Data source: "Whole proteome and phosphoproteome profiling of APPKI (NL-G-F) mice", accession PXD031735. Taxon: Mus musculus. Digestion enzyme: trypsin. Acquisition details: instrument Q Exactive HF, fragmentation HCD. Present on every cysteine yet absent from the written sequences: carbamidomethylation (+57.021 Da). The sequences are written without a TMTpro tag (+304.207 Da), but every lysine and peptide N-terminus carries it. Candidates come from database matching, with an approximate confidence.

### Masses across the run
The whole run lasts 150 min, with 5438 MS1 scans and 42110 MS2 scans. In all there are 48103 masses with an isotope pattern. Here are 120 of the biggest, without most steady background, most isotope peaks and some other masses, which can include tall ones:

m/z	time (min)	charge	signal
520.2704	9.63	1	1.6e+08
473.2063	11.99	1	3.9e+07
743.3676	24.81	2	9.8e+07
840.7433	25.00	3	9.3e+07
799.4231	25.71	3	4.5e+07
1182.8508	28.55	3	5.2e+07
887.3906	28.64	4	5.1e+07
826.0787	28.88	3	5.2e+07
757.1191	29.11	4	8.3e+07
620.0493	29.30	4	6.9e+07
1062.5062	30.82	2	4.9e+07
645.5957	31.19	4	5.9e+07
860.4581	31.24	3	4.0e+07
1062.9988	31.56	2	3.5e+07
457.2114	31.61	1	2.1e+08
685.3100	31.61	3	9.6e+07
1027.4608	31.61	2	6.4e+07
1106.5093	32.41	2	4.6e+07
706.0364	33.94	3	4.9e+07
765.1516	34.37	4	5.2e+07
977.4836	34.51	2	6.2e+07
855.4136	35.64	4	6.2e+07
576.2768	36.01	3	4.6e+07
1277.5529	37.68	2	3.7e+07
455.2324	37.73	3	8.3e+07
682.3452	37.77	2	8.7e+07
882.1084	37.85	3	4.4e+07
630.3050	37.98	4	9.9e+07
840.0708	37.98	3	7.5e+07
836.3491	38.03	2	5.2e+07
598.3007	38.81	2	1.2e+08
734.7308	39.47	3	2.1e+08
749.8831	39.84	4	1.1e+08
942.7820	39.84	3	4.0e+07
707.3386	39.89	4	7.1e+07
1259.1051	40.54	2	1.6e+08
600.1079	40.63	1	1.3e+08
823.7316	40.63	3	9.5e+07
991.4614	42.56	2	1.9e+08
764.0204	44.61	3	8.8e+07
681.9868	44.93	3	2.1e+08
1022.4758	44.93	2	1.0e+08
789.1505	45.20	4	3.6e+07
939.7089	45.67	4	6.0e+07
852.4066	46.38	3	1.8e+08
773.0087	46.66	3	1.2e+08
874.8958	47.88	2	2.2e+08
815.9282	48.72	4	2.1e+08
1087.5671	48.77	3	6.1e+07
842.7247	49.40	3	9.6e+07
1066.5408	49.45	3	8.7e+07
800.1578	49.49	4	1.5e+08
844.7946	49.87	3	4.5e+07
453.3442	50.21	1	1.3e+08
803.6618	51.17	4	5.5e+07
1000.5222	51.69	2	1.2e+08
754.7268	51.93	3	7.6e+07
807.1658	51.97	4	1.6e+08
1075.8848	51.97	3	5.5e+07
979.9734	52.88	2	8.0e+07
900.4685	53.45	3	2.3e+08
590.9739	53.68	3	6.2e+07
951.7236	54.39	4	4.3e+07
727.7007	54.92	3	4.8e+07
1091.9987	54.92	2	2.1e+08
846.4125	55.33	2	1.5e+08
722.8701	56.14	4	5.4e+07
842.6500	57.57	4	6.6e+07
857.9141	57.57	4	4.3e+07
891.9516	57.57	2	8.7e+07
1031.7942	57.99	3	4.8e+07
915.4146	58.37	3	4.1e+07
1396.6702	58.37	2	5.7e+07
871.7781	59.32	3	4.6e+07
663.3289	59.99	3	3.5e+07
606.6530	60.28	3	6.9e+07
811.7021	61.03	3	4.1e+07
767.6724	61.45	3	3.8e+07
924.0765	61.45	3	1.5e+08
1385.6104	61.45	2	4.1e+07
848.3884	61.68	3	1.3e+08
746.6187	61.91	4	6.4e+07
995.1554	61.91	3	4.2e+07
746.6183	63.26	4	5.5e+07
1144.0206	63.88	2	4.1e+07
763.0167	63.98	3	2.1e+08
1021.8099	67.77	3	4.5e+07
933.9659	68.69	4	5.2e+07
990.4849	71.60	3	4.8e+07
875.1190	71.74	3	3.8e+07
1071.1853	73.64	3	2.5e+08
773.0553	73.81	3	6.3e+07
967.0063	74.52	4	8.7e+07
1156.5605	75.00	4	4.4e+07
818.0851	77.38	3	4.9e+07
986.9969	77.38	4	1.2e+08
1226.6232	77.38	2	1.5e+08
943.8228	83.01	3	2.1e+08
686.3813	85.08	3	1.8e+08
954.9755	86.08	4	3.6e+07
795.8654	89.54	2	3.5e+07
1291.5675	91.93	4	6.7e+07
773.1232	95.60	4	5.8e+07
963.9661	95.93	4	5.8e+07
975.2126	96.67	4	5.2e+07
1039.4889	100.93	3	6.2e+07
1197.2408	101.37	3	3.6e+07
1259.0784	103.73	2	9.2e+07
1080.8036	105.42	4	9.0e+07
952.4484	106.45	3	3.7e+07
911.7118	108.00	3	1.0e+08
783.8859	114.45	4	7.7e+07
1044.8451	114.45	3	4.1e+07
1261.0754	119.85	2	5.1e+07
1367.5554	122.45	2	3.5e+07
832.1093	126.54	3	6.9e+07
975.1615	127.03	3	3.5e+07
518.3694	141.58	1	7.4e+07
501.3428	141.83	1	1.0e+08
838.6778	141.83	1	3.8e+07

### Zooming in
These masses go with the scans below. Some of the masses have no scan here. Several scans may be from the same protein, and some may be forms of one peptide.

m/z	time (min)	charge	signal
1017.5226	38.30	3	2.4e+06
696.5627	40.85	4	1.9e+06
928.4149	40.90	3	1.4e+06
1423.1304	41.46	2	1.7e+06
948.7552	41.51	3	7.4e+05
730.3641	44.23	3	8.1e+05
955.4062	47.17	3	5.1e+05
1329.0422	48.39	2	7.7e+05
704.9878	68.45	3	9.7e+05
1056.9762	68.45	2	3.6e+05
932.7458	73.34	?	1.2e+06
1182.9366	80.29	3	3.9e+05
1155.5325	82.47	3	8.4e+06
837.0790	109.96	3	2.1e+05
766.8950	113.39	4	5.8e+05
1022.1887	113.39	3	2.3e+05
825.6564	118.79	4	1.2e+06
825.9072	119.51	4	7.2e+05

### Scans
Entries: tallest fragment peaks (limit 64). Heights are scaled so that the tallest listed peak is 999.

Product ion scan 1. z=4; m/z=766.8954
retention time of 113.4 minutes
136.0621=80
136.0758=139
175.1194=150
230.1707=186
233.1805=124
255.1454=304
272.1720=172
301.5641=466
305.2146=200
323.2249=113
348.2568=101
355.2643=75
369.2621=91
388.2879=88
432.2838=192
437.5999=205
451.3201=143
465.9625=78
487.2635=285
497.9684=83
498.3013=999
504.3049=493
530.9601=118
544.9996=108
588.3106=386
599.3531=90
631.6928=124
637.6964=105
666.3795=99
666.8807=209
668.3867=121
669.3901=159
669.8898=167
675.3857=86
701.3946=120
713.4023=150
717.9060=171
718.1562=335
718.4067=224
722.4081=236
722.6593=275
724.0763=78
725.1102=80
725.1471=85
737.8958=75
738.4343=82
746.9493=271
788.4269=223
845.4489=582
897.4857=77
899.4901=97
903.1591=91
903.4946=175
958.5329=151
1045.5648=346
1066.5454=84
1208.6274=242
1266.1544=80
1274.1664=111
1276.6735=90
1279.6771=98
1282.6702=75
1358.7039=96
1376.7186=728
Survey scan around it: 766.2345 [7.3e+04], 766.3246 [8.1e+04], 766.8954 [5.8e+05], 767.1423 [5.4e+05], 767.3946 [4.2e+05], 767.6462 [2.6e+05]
Putative peptide: KGS(+79.97)FSGRLS(+79.97)PAYSLGSLTGASPR (85%) or KGSFS(+79.97)GRLS(+79.97)PAYSLGSLTGASPR (5%) or KGS(+79.97)FS(+79.97)GRLSPAYSLGSLTGASPR (5%)
Too few site-determining ions to place the modification firmly.
Identified fragments (first sequence):
175.1194 → y1 +R
272.1720 → y2 +P
487.2635 → y5 +GAS
588.3106 → y6 +T
701.3946 → y7 +L
788.4269 → y8 +S
845.4489 → y9 +G
958.5329 → y10 +L
1045.5648 → y11 +S
1208.6274 → y12 +Y
1279.6771 → y13 +A
1376.7186 → y14 +P
369.2621 → b1++ +K
255.1454 → y2-NH3
1358.7039 → y14-H2O
432.2838 → b3-H3PO4++
136.0758 → immonium Y
305.2146 → intact tag

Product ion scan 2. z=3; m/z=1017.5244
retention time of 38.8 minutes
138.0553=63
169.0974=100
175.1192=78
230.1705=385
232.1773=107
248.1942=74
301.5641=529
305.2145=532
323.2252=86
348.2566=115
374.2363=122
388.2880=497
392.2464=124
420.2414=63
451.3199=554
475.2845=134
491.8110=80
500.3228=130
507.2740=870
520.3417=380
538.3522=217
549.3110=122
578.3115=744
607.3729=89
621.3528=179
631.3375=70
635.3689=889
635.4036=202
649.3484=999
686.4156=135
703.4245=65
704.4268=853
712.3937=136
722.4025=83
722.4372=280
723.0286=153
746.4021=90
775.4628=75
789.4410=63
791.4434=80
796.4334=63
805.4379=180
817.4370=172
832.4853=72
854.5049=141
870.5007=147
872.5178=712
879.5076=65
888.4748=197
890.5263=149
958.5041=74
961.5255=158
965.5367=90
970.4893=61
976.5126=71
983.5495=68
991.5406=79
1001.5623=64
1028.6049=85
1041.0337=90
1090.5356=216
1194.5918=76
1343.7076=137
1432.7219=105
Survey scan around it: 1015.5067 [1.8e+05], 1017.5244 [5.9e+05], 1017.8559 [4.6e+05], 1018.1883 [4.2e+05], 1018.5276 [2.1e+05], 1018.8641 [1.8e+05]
Putative peptide: SDAAPAASDSKPSSAEPAPS(+79.97)SK (80%) or SDAAPAASDSKPSSAEPAPSS(+79.97)K (15%)
Too few site-determining ions to place the modification firmly.
Identified fragments (first sequence):
451.3199 → y1 +K
538.3522 → y2 +S
970.4893 → y6
392.2464 → b1 +S
507.2740 → b2 +D
578.3115 → b3 +A
649.3484 → b4 +A
746.4021 → b5 +P
817.4370 → b6 +A
888.4748 → b7 +A
1090.5356 → b9 +SD
805.4379 → b11++ +SK
976.5126 → b15++
1041.0337 → b16++ +E
520.3417 → y2-H2O
607.3729 → y3-H3PO4
704.4268 → y4-H3PO4
775.4628 → y5-H3PO4
872.5178 → y6-H3PO4
1001.5623 → y7-H3PO4
1343.7076 → y11-H3PO4
631.3375 → b4-H2O
796.4334 → b11-H2O++
621.3528 → a4
789.4410 → a6
169.0974 → int(AP)
635.3689 → int(DSK)
722.4025 → int(SDSK)
305.2145 → intact tag

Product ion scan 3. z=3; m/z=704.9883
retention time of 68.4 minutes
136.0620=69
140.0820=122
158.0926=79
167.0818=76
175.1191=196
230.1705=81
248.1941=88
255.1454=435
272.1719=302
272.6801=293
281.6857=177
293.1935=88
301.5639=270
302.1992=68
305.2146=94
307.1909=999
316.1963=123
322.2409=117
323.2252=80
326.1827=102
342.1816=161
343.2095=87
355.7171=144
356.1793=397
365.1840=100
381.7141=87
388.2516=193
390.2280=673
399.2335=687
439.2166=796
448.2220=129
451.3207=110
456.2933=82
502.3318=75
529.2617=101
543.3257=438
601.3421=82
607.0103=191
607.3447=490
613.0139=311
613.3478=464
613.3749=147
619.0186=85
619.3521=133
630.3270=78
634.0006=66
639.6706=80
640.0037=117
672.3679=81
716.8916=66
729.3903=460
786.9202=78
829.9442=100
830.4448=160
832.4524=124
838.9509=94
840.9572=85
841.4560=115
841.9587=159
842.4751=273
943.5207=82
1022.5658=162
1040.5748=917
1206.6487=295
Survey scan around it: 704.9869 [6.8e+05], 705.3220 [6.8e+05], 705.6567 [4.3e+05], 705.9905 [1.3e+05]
Putative peptide: unknown

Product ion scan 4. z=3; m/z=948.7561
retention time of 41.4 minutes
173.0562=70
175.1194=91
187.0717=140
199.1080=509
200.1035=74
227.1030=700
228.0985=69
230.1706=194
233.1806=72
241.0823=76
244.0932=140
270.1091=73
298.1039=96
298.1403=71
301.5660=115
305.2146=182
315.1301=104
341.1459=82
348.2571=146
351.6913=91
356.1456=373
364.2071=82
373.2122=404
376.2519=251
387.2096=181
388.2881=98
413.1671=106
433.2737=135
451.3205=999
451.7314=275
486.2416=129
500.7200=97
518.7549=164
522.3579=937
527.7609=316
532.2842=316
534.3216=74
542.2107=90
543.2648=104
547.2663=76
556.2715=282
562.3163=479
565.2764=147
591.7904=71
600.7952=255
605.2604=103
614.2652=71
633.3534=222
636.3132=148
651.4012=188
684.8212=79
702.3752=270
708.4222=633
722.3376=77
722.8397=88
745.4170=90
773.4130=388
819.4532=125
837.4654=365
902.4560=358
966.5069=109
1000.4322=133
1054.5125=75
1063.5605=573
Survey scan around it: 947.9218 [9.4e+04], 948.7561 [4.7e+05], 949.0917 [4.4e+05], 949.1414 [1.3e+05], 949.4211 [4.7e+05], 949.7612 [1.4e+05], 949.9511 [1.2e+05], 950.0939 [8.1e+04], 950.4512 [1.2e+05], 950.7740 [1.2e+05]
Putative peptide: AGEAS(+79.97)AEST(+79.97)GAADGAAPEEGEAK (60%) or AGEAS(+79.97)AES(+79.97)TGAADGAAPEEGEAK (40%)
Too few site-determining ions to place the modification firmly.
Identified fragments (first sequence):
451.3205 → y1 +K
522.3579 → y2 +A
651.4012 → y3 +E
708.4222 → y4 +G
837.4654 → y5 +E
966.5069 → y6 +E
1063.5605 → y7 +P
532.2842 → y7++
376.2519 → b1 +A
433.2737 → b2 +G
562.3163 → b3 +E
633.3534 → b4 +A
1000.4322 → b7 +S(+79.97)AE
819.4532 → y5-H2O
702.3752 → b5-H3PO4
773.4130 → b6-H3PO4
902.4560 → b7-H3PO4
348.2571 → a1
534.3216 → a3
173.0562 → int(DG)
187.0717 → int(GE)
199.1080 → int(PE-CO)
200.1035 → int(GAA)
227.1030 → int(PE)
244.0932 → int(ADG)
298.1403 → int(APE)
315.1301 → int(GAAD)
356.1456 → int(PEE)
413.1671 → int(PEEG)
542.2107 → int(PEEGE)
305.2146 → intact tag

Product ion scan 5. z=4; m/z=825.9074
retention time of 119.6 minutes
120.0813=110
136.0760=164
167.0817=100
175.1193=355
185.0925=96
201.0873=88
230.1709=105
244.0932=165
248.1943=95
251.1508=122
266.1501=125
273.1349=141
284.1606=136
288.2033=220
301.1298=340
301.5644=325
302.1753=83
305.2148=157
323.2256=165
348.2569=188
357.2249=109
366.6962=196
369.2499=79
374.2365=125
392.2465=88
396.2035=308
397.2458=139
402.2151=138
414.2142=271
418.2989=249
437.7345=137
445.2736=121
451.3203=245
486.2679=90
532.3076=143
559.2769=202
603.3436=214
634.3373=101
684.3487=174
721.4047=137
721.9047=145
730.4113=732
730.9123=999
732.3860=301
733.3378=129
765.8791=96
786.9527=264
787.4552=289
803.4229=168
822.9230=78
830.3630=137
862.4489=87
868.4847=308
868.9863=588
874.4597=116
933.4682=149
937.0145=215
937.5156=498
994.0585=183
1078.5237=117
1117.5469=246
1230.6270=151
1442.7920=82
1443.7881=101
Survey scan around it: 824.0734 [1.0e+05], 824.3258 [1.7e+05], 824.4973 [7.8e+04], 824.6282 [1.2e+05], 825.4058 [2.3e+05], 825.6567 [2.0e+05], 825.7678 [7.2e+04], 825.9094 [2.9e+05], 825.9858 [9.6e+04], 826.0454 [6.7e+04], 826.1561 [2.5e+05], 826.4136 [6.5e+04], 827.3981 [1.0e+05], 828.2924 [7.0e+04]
Putative peptide: S(+79.97)ASAEAANEIHYIPSVLIGGHGRES(+79.97)LR via the M+2 peak (55%) or SAS(+79.97)AEAANEIHYIPSVLIGGHGRES(+79.97)LR via the M+2 peak (40%)
Too few site-determining ions to place the modification firmly.
Identified fragments (first sequence):
175.1193 → y1 +R
288.2033 → y2 +L
830.3630 → b5
733.3378 → b11++
357.2249 → y3-H3PO4
486.2679 → y4-H3PO4
730.4113 → y14-H3PO4++
786.9527 → y15-H3PO4++
868.4847 → y16-H3PO4++
937.0145 → y17-H3PO4++
445.2736 → b2-H3PO4
532.3076 → b3-H3PO4
603.3436 → b4-H3PO4
732.3860 → b5-H3PO4
803.4229 → b6-H3PO4
874.4597 → b7-H3PO4
1117.5469 → b9-H3PO4
1230.6270 → b10-H3PO4
684.3487 → b11-H3PO4++
765.8791 → b12-H3PO4++
266.1501 → int(PSV-H2O)
284.1606 → int(PSV)
397.2458 → int(IPSV)
414.2142 → int(IHY)
136.0760 → immonium Y
305.2148 → intact tag
730.9123 → y14-H3PO4++ M+1
787.4552 → y15-H3PO4++ M+1
868.9863 → y16-H3PO4++ M+1
937.5156 → y17-H3PO4++ M+1

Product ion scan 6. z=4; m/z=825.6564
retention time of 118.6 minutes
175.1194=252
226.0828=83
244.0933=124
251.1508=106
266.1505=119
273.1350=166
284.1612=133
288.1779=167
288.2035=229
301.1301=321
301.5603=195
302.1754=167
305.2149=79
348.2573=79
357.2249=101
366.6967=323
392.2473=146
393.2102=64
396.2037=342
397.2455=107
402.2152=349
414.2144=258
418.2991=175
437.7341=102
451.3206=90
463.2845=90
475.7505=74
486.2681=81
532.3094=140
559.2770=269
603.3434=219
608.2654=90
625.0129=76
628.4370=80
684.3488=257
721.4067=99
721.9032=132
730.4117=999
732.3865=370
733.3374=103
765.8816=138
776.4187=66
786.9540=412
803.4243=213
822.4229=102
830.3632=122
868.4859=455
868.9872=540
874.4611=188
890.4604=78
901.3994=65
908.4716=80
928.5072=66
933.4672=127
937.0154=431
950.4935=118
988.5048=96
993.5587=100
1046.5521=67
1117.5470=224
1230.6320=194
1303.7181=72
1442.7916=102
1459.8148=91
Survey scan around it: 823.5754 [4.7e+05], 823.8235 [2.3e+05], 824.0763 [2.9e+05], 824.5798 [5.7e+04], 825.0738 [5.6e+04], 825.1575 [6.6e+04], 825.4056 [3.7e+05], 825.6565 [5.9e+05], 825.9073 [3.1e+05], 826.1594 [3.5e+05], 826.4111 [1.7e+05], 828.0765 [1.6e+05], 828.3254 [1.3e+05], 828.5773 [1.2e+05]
Putative peptide: SAS(+79.97)AEAANEIHYIPSVLIGGHGRES(+79.97)LR via the M+1 peak (98%)
Identified fragments:
175.1194 → y1 +R
288.2035 → y2 +L
392.2473 → b1 +S
463.2845 → b2 +A
830.3632 → b5 +S(+79.97)AE
901.3994 → b6 +A
733.3374 → b11++
357.2249 → y3-H3PO4
486.2681 → y4-H3PO4
950.4935 → y9-H3PO4
475.7505 → y9-H3PO4++
1459.8148 → y14-H3PO4
730.4117 → y14-H3PO4++
786.9540 → y15-H3PO4++
868.4859 → y16-H3PO4++
908.4716 → y16-H2O++
937.0154 → y17-H3PO4++
993.5587 → y18-H3PO4++
532.3094 → b3-H3PO4
603.3434 → b4-H3PO4
732.3865 → b5-H3PO4
803.4243 → b6-H3PO4
874.4611 → b7-H3PO4
988.5048 → b8-H3PO4
1117.5470 → b9-H3PO4
1230.6320 → b10-H3PO4
684.3488 → b11-H3PO4++
765.8816 → b12-H3PO4++
822.4229 → b13-H3PO4++
226.0828 → int(NE-H2O)
244.0933 → int(NE)
251.1508 → int(IH)
266.1505 → int(PSV-H2O)
273.1350 → int(HY-CO)
284.1612 → int(PSV)
301.1301 → int(HY)
397.2455 → int(IPSV)
414.2144 → int(IHY)
305.2149 → intact tag
868.9872 → y16-H3PO4++ M+1

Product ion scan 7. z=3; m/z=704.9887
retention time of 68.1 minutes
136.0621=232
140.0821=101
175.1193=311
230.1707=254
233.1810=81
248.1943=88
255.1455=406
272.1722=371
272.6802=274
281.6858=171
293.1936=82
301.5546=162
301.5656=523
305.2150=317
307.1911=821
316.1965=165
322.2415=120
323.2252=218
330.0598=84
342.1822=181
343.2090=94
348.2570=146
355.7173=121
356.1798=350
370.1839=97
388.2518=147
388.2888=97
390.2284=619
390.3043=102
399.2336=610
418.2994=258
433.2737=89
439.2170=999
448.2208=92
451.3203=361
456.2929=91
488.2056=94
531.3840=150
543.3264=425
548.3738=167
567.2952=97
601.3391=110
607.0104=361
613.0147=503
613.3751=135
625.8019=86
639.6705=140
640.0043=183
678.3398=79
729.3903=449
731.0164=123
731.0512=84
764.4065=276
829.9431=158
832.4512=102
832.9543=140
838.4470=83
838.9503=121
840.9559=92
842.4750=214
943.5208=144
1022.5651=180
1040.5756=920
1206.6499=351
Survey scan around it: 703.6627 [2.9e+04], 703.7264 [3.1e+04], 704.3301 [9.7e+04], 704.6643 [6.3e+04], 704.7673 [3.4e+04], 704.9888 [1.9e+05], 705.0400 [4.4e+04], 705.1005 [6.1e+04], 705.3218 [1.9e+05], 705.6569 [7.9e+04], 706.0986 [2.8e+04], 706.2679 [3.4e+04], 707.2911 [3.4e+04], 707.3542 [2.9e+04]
Putative peptide: T(+79.97)RS(+79.97)PS(+79.97)PTLGESLAPR (99%)
Identified fragments:
175.1193 → y1 +R
272.1722 → y2 +P
343.2090 → y3 +A
456.2929 → y4 +L
543.3264 → y5 +S
729.3903 → y7 +GE
842.4750 → y8 +L
943.5208 → y9 +T
1040.5756 → y10 +P
255.1455 → y2-NH3
1022.5651 → y10-H2O
1206.6499 → y12-H3PO4
272.6802 → b2-H3PO4++
356.1798 → b3-H3PO4++
488.2056 → b5-H3PO4++
305.2150 → intact tag

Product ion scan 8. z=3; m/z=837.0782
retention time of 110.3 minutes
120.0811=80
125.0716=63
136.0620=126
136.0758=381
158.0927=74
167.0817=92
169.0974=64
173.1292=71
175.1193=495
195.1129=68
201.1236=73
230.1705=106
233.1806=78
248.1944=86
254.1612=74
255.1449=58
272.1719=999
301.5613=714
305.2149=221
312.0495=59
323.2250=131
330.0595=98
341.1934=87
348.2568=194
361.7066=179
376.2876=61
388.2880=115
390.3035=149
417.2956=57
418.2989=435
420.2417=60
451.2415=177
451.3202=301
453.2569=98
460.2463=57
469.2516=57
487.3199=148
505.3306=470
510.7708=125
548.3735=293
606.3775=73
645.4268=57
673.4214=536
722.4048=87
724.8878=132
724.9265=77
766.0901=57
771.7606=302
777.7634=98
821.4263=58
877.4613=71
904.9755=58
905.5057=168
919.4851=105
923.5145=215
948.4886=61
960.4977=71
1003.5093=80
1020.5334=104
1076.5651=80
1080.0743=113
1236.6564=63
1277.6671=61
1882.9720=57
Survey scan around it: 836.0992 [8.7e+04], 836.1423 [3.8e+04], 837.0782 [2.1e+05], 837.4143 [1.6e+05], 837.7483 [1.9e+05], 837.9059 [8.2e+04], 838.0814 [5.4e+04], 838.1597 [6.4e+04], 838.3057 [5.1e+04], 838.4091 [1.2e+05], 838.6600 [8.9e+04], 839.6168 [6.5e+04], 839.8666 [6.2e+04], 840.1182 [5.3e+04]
Putative peptide: LSPAYSLGSLTGAS(+79.97)PRQS(+79.97)PR (75%) or LSPAYSLGS(+79.97)LTGASPRQS(+79.97)PR (5%) or another sequence or form (20%)
Too few site-determining ions to place the modification firmly.
Identified fragments (first sequence):
175.1193 → y1 +R
272.1719 → y2 +P
418.2989 → b1 +L
505.3306 → b2 +S
673.4214 → b4 +PA
923.5145 → b6 +YS
158.0927 → y1-NH3
254.1612 → y2-H2O
255.1449 → y2-NH3
341.1934 → y3-H3PO4
469.2516 → y4-H3PO4
722.4048 → y6-H3PO4
361.7066 → y6-H3PO4++
487.3199 → b2-H2O
905.5057 → b6-H2O
390.3035 → a1
645.4268 → a4
169.0974 → int(PA)
173.1292 → int(SL-CO)
201.1236 → int(SL)
136.0758 → immonium Y
305.2149 → intact tag

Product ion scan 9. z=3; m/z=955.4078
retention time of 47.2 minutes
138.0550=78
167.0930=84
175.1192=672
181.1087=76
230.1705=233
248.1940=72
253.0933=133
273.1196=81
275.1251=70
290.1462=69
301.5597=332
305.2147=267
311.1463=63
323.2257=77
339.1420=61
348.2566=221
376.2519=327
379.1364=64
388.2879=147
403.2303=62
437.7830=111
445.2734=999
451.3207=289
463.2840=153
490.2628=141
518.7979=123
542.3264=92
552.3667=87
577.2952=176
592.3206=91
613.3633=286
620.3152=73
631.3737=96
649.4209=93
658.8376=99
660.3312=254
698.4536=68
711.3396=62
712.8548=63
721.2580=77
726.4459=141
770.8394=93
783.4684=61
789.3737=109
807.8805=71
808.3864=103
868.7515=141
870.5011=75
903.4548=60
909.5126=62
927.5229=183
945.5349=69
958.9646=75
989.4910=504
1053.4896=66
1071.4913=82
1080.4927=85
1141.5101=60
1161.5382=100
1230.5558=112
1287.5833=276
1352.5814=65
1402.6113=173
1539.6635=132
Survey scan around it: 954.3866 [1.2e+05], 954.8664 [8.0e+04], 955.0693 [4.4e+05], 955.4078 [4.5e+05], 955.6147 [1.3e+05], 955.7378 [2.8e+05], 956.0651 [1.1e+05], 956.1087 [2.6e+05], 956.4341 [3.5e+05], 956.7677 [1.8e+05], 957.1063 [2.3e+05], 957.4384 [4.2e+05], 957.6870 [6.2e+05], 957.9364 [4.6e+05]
Putative peptide: AS(+79.97)PALGSGHHDGS(+79.97)GDSLEM(+15.99)SSLDR via the M+1 peak (98%)
Identified fragments:
175.1192 → y1 +R
290.1462 → y2 +D
403.2303 → y3 +L
490.2628 → y4 +S
577.2952 → y5 +S
1053.4896 → y9
376.2519 → b1 +A
711.3396 → b4 +S(+79.97)PA
273.1196 → y2-NH3
660.3312 → y6-CH4SO
789.3737 → y7-CH4SO
989.4910 → y9-CH4SO
1161.5382 → y11-CH4SO
445.2734 → b2-H3PO4
542.3264 → b3-H3PO4
613.3633 → b4-H3PO4
726.4459 → b5-H3PO4
783.4684 → b6-H3PO4
870.5011 → b7-H3PO4
927.5229 → b8-H3PO4
658.8376 → b11-H3PO4++
348.2566 → a1
253.0933 → int(HD)
275.1251 → int(HH)
339.1420 → int(GSGH)
305.2147 → intact tag

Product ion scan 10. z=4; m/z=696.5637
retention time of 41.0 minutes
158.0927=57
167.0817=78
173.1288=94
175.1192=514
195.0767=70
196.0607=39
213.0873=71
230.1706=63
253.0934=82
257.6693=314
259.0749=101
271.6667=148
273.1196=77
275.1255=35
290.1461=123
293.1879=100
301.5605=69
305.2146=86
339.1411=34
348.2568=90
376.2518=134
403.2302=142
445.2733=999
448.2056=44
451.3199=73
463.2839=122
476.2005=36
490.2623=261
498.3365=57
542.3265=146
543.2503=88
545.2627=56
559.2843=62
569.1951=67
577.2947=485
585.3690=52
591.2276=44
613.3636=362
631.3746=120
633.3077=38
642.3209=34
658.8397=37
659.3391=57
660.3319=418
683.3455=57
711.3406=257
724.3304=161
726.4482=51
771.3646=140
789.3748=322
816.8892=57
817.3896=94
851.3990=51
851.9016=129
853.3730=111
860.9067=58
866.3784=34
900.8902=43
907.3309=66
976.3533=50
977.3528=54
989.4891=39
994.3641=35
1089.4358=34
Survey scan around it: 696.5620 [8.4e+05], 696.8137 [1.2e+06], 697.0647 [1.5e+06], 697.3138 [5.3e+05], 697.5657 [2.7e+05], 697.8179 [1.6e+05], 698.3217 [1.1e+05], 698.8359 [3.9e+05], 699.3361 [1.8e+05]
Putative peptide: AS(+79.97)PALGSGHHDGSGDSLEM(+15.99)SSLDR (99%)
Identified fragments:
175.1192 → y1 +R
290.1461 → y2 +D
403.2302 → y3 +L
490.2623 → y4 +S
577.2947 → y5 +S
724.3304 → y6 +M(+15.99)
853.3730 → y7 +E
376.2518 → b1 +A
543.2503 → b2 +S(+79.97)
711.3406 → b4 +PA
158.0927 → y1-NH3
273.1196 → y2-NH3
559.2843 → y5-H2O
660.3319 → y6-CH4SO
789.3748 → y7-CH4SO
989.4891 → y9-CH4SO
445.2733 → b2-H3PO4
542.3265 → b3-H3PO4
613.3636 → b4-H3PO4
726.4482 → b5-H3PO4
658.8397 → b11-H3PO4++
816.8892 → b15-H3PO4++
348.2568 → a1
683.3455 → a4
253.0934 → int(HD)
275.1255 → int(HH)
339.1411 → int(GSGH)
305.2146 → intact tag
659.3391 → b11-H3PO4++ M+1
817.3896 → b15-H3PO4++ M+1

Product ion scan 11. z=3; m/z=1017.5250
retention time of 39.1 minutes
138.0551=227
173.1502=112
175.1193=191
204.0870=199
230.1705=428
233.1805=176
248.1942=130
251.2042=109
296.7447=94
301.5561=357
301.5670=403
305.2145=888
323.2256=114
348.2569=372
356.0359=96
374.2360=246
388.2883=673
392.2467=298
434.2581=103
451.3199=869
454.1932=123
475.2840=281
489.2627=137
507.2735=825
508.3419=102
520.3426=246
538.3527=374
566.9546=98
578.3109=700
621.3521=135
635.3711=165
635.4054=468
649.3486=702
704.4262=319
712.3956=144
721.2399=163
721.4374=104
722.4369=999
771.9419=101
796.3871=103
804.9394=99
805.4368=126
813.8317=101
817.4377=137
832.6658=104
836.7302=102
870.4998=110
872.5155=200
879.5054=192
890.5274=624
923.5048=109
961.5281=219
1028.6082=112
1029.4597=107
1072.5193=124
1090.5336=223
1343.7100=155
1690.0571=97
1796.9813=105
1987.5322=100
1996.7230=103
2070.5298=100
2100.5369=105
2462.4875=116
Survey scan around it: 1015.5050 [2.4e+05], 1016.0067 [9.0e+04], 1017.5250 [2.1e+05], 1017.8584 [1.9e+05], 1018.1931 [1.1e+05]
Putative peptide: SDAAPAASDSKPSS(+79.97)AEPAPSSK (60%) or SDAAPAASDSKPS(+79.97)SAEPAPSSK (35%)
Too few site-determining ions to place the modification firmly.
Identified fragments (first sequence):
451.3199 → y1 +K
538.3527 → y2 +S
722.4369 → y4 +PS
890.5274 → y6 +PA
392.2467 → b1 +S
507.2735 → b2 +D
578.3109 → b3 +A
649.3486 → b4 +A
817.4377 → b6 +PA
1090.5336 → b9 +ASD
805.4368 → b11++ +SK
520.3426 → y2-H2O
704.4262 → y4-H2O
872.5155 → y6-H2O
1343.7100 → y11-H3PO4
489.2627 → b2-H2O
1072.5193 → b9-H2O
621.3521 → a4
635.3711 → int(DSK)
305.2145 → intact tag

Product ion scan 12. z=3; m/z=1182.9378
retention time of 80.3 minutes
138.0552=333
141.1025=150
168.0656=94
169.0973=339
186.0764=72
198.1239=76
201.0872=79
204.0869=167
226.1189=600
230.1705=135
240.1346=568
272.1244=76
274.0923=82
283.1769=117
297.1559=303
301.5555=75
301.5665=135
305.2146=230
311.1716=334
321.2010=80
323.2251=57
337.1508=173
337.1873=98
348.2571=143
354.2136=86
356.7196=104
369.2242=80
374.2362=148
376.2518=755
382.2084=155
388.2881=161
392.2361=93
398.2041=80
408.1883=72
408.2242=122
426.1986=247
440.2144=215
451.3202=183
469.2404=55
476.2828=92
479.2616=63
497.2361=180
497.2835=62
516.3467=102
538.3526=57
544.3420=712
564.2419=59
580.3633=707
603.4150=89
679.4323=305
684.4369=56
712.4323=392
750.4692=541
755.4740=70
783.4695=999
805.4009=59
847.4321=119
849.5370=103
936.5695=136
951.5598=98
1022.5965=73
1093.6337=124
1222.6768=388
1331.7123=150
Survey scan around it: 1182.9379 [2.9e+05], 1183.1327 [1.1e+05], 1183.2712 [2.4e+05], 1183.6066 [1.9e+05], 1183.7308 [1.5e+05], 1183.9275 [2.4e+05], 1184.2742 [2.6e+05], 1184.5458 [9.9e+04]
Putative peptide: APAPAAPAAAEPQAEAPAAAAS(+79.97)SEQSVAVKE (45%) or APAPAAPAAAEPQAEAPAAAASS(+79.97)EQSVAVKE (40%)
Too few site-determining ions to place the modification firmly.
Identified fragments (first sequence):
580.3633 → y2 +KE
679.4323 → y3 +V
750.4692 → y4 +A
849.5370 → y5 +V
936.5695 → y6 +S
376.2518 → b1 +A
544.3420 → b3 +PA
712.4323 → b5 +PA
783.4695 → b6 +A
951.5598 → b8 +PA
1022.5965 → b9 +A
1093.6337 → b10 +A
1222.6768 → b11 +E
348.2571 → a1
516.3467 → a3
684.4369 → a5
755.4740 → a6
141.1025 → int(PA-CO)
169.0973 → int(PA)
198.1239 → int(PQ-CO)
201.0872 → int(AE)
226.1189 → int(PQ)
240.1346 → int(APA)
272.1244 → int(AAE)
297.1559 → int(PQA)
311.1716 → int(APAA)
337.1873 → int(PAPA)
382.2084 → int(PAAAA)
408.2242 → int(PAPAA)
426.1986 → int(AEPQ)
440.2144 → int(PAAAE)
479.2616 → int(PAAPAA)
497.2361 → int(PQAEA)
603.4150 → int(AVK)
305.2146 → intact tag

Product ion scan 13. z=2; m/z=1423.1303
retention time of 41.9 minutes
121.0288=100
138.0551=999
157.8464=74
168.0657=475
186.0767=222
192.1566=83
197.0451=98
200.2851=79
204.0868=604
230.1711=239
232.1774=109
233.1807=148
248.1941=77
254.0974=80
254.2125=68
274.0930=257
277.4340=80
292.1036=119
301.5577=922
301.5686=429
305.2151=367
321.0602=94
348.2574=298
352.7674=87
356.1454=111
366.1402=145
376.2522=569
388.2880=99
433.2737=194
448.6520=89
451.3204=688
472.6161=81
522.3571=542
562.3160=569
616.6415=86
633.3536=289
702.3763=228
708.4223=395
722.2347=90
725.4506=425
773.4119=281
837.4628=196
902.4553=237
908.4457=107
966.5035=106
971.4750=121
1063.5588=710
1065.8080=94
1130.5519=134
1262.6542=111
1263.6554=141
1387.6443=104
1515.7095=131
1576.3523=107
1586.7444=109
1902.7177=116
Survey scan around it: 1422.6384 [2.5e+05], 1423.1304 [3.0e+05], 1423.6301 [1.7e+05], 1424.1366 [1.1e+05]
Putative peptide: AGEAS(+79.97)AES(+79.97)TGAADGAAPEEGEAK via the M+1 peak (65%) or AGEAS(+79.97)AEST(+79.97)GAADGAAPEEGEAK via the M+1 peak (30%)
Too few site-determining ions to place the modification firmly.
Identified fragments (first sequence):
451.3204 → y1 +K
522.3571 → y2 +A
708.4223 → y4 +GE
837.4628 → y5 +E
966.5035 → y6 +E
1063.5588 → y7 +P
1262.6542 → y10 +GAA
376.2522 → b1 +A
433.2737 → b2 +G
562.3160 → b3 +E
633.3536 → b4 +A
702.3763 → b5-H3PO4
773.4119 → b6-H3PO4
902.4553 → b7-H3PO4
348.2574 → a1
356.1454 → int(PEE)
305.2151 → intact tag
1263.6554 → y10 M+1

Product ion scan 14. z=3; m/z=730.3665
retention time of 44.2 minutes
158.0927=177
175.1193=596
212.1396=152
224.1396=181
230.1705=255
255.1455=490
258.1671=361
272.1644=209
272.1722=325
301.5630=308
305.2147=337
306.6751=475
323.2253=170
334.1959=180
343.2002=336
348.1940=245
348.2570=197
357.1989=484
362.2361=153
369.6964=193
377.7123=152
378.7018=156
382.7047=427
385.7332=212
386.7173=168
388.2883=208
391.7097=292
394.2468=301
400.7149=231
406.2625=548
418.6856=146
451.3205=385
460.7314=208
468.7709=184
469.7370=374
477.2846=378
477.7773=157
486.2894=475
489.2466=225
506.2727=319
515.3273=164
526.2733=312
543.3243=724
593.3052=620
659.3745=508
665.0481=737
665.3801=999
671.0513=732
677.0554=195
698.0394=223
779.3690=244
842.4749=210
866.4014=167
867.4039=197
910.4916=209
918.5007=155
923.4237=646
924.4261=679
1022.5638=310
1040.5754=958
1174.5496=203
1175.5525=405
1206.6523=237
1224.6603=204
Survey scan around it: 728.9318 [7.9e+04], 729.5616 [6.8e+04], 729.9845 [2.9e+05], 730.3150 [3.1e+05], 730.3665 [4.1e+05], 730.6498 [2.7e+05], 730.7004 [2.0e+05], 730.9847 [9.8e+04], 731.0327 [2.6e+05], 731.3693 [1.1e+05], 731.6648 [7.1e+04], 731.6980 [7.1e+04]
Relative to scan 7, this peptide measures about 76.13 Da heavier. Shared peaks include that scan's y1, y2, y5, y8 and y10.
Putative peptide: RTRS(+79.97)PS(+79.97)PTLGESLAPR (85%) or RT(+79.97)RSPS(+79.97)PTLGESLAPR (5%)
Too few site-determining ions to place the modification firmly.
Identified fragments (first sequence):
175.1193 → y1 +R
272.1722 → y2 +P
543.3243 → y5 +SLA
272.1644 → y5++
842.4749 → y8 +LGE
1040.5754 → y10 +PT
867.4039 → b12++
158.0927 → y1-NH3
255.1455 → y2-NH3
1022.5638 → y10-H2O
1206.6523 → y12-H3PO4
394.2468 → b4-H3PO4++
526.2733 → b6-H3PO4++
305.2147 → intact tag

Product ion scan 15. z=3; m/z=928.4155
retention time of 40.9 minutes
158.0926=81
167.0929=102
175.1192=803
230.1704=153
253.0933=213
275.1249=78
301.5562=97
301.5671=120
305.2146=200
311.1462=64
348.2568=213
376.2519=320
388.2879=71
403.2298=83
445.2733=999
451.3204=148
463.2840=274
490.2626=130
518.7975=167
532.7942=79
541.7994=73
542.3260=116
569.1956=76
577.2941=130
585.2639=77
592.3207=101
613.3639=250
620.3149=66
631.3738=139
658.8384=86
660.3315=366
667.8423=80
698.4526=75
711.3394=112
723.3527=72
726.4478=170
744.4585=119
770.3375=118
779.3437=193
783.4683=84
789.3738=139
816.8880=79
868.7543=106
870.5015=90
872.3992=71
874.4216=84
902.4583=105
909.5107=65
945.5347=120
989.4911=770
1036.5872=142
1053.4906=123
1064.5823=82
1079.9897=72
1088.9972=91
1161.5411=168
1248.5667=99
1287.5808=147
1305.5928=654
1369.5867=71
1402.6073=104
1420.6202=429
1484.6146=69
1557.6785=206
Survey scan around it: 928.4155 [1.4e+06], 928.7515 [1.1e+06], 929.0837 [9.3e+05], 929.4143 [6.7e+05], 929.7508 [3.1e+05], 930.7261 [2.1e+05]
Same neutral mass as scan 10, in a different charge state and at about the same time. The peaks in common include scan 10's b1, b4, y1, y3, y4 and y5.
Putative peptide: AS(+79.97)PALGSGHHDGSGDSLEM(+15.99)SSLDR (95%)
Identified fragments:
175.1192 → y1 +R
403.2298 → y3 +LD
490.2626 → y4 +S
577.2941 → y5 +S
1053.4906 → y9
1369.5867 → y13
1484.6146 → y14 +D
376.2519 → b1 +A
711.3394 → b4 +S(+79.97)PA
158.0926 → y1-NH3
660.3315 → y6-CH4SO
789.3738 → y7-CH4SO
902.4583 → y8-CH4SO
989.4911 → y9-CH4SO
1161.5411 → y11-CH4SO
1248.5667 → y12-CH4SO
1305.5928 → y13-CH4SO
1420.6202 → y14-CH4SO
1557.6785 → y15-CH4SO
445.2733 → b2-H3PO4
542.3260 → b3-H3PO4
613.3639 → b4-H3PO4
726.4478 → b5-H3PO4
783.4683 → b6-H3PO4
870.5015 → b7-H3PO4
1064.5823 → b9-H3PO4
532.7942 → b9-H3PO4++
658.8384 → b11-H3PO4++
816.8880 → b15-H3PO4++
348.2568 → a1
305.2146 → intact tag

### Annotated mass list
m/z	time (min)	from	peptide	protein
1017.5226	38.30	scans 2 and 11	SDAAPAASDSKPSSAEPAPS(+79.97)SK (site uncertain)	Basp1
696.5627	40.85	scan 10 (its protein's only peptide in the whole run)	AS(+79.97)PALGSGHHDGSGDSLEM(+15.99)SSLDR	Tomm70 (rests on one peptide)
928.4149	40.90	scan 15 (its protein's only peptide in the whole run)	AS(+79.97)PALGSGHHDGSGDSLEM(+15.99)SSLDR	Tomm70 (rests on one peptide)
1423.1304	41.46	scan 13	AGEAS(+79.97)AES(+79.97)TGAADGAAPEEGEAK via the M+1 peak (site uncertain)	Basp1
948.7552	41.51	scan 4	AGEAS(+79.97)AEST(+79.97)GAADGAAPEEGEAK (site uncertain)	Basp1
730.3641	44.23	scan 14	RTRS(+79.97)PS(+79.97)PTLGESLAPR (site uncertain)	Phldb1
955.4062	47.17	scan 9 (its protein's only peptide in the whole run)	AS(+79.97)PALGSGHHDGS(+79.97)GDSLEM(+15.99)SSLDR via the M+1 peak	Tomm70 (rests on one peptide)
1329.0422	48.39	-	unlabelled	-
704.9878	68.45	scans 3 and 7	T(+79.97)RS(+79.97)PS(+79.97)PTLGESLAPR	Phldb1
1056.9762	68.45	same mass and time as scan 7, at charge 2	T(+79.97)RS(+79.97)PS(+79.97)PTLGESLAPR	Phldb1
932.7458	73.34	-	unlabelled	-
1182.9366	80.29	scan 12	APAPAAPAAAEPQAEAPAAAAS(+79.97)SEQSVAVKE (site uncertain)	Basp1
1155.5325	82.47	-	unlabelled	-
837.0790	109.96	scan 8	LSPAYSLGSLTGAS(+79.97)PRQS(+79.97)PR (site uncertain)	Phldb1
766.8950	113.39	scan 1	KGS(+79.97)FSGRLS(+79.97)PAYSLGSLTGASPR (site uncertain)	Phldb1
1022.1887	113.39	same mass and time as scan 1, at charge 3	KGS(+79.97)FSGRLS(+79.97)PAYSLGSLTGASPR (site uncertain)	Phldb1
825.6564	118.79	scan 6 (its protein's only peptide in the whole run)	SAS(+79.97)AEAANEIHYIPSVLIGGHGRES(+79.97)LR via the M+1 peak	Astn1 (rests on one peptide)
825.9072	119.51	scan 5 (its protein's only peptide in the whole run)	S(+79.97)ASAEAANEIHYIPSVLIGGHGRES(+79.97)LR via the M+2 peak (site uncertain)	Astn1 (rests on one peptide)

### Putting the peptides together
- Scans 1, 7, 8 and 14: 4 peptides of Pleckstrin homology-like domain family B member 1 (Phldb1, Q6PDH0). These scans cover residues 517-559 of its 1371 residues.
- Scans 2, 4, 11, 12 and 13: 3 peptides of Brain acid soluble protein 1 (Basp1, Q91XV3). These scans cover residues 124-146, 160-181 and 196-226 of its 226 residues.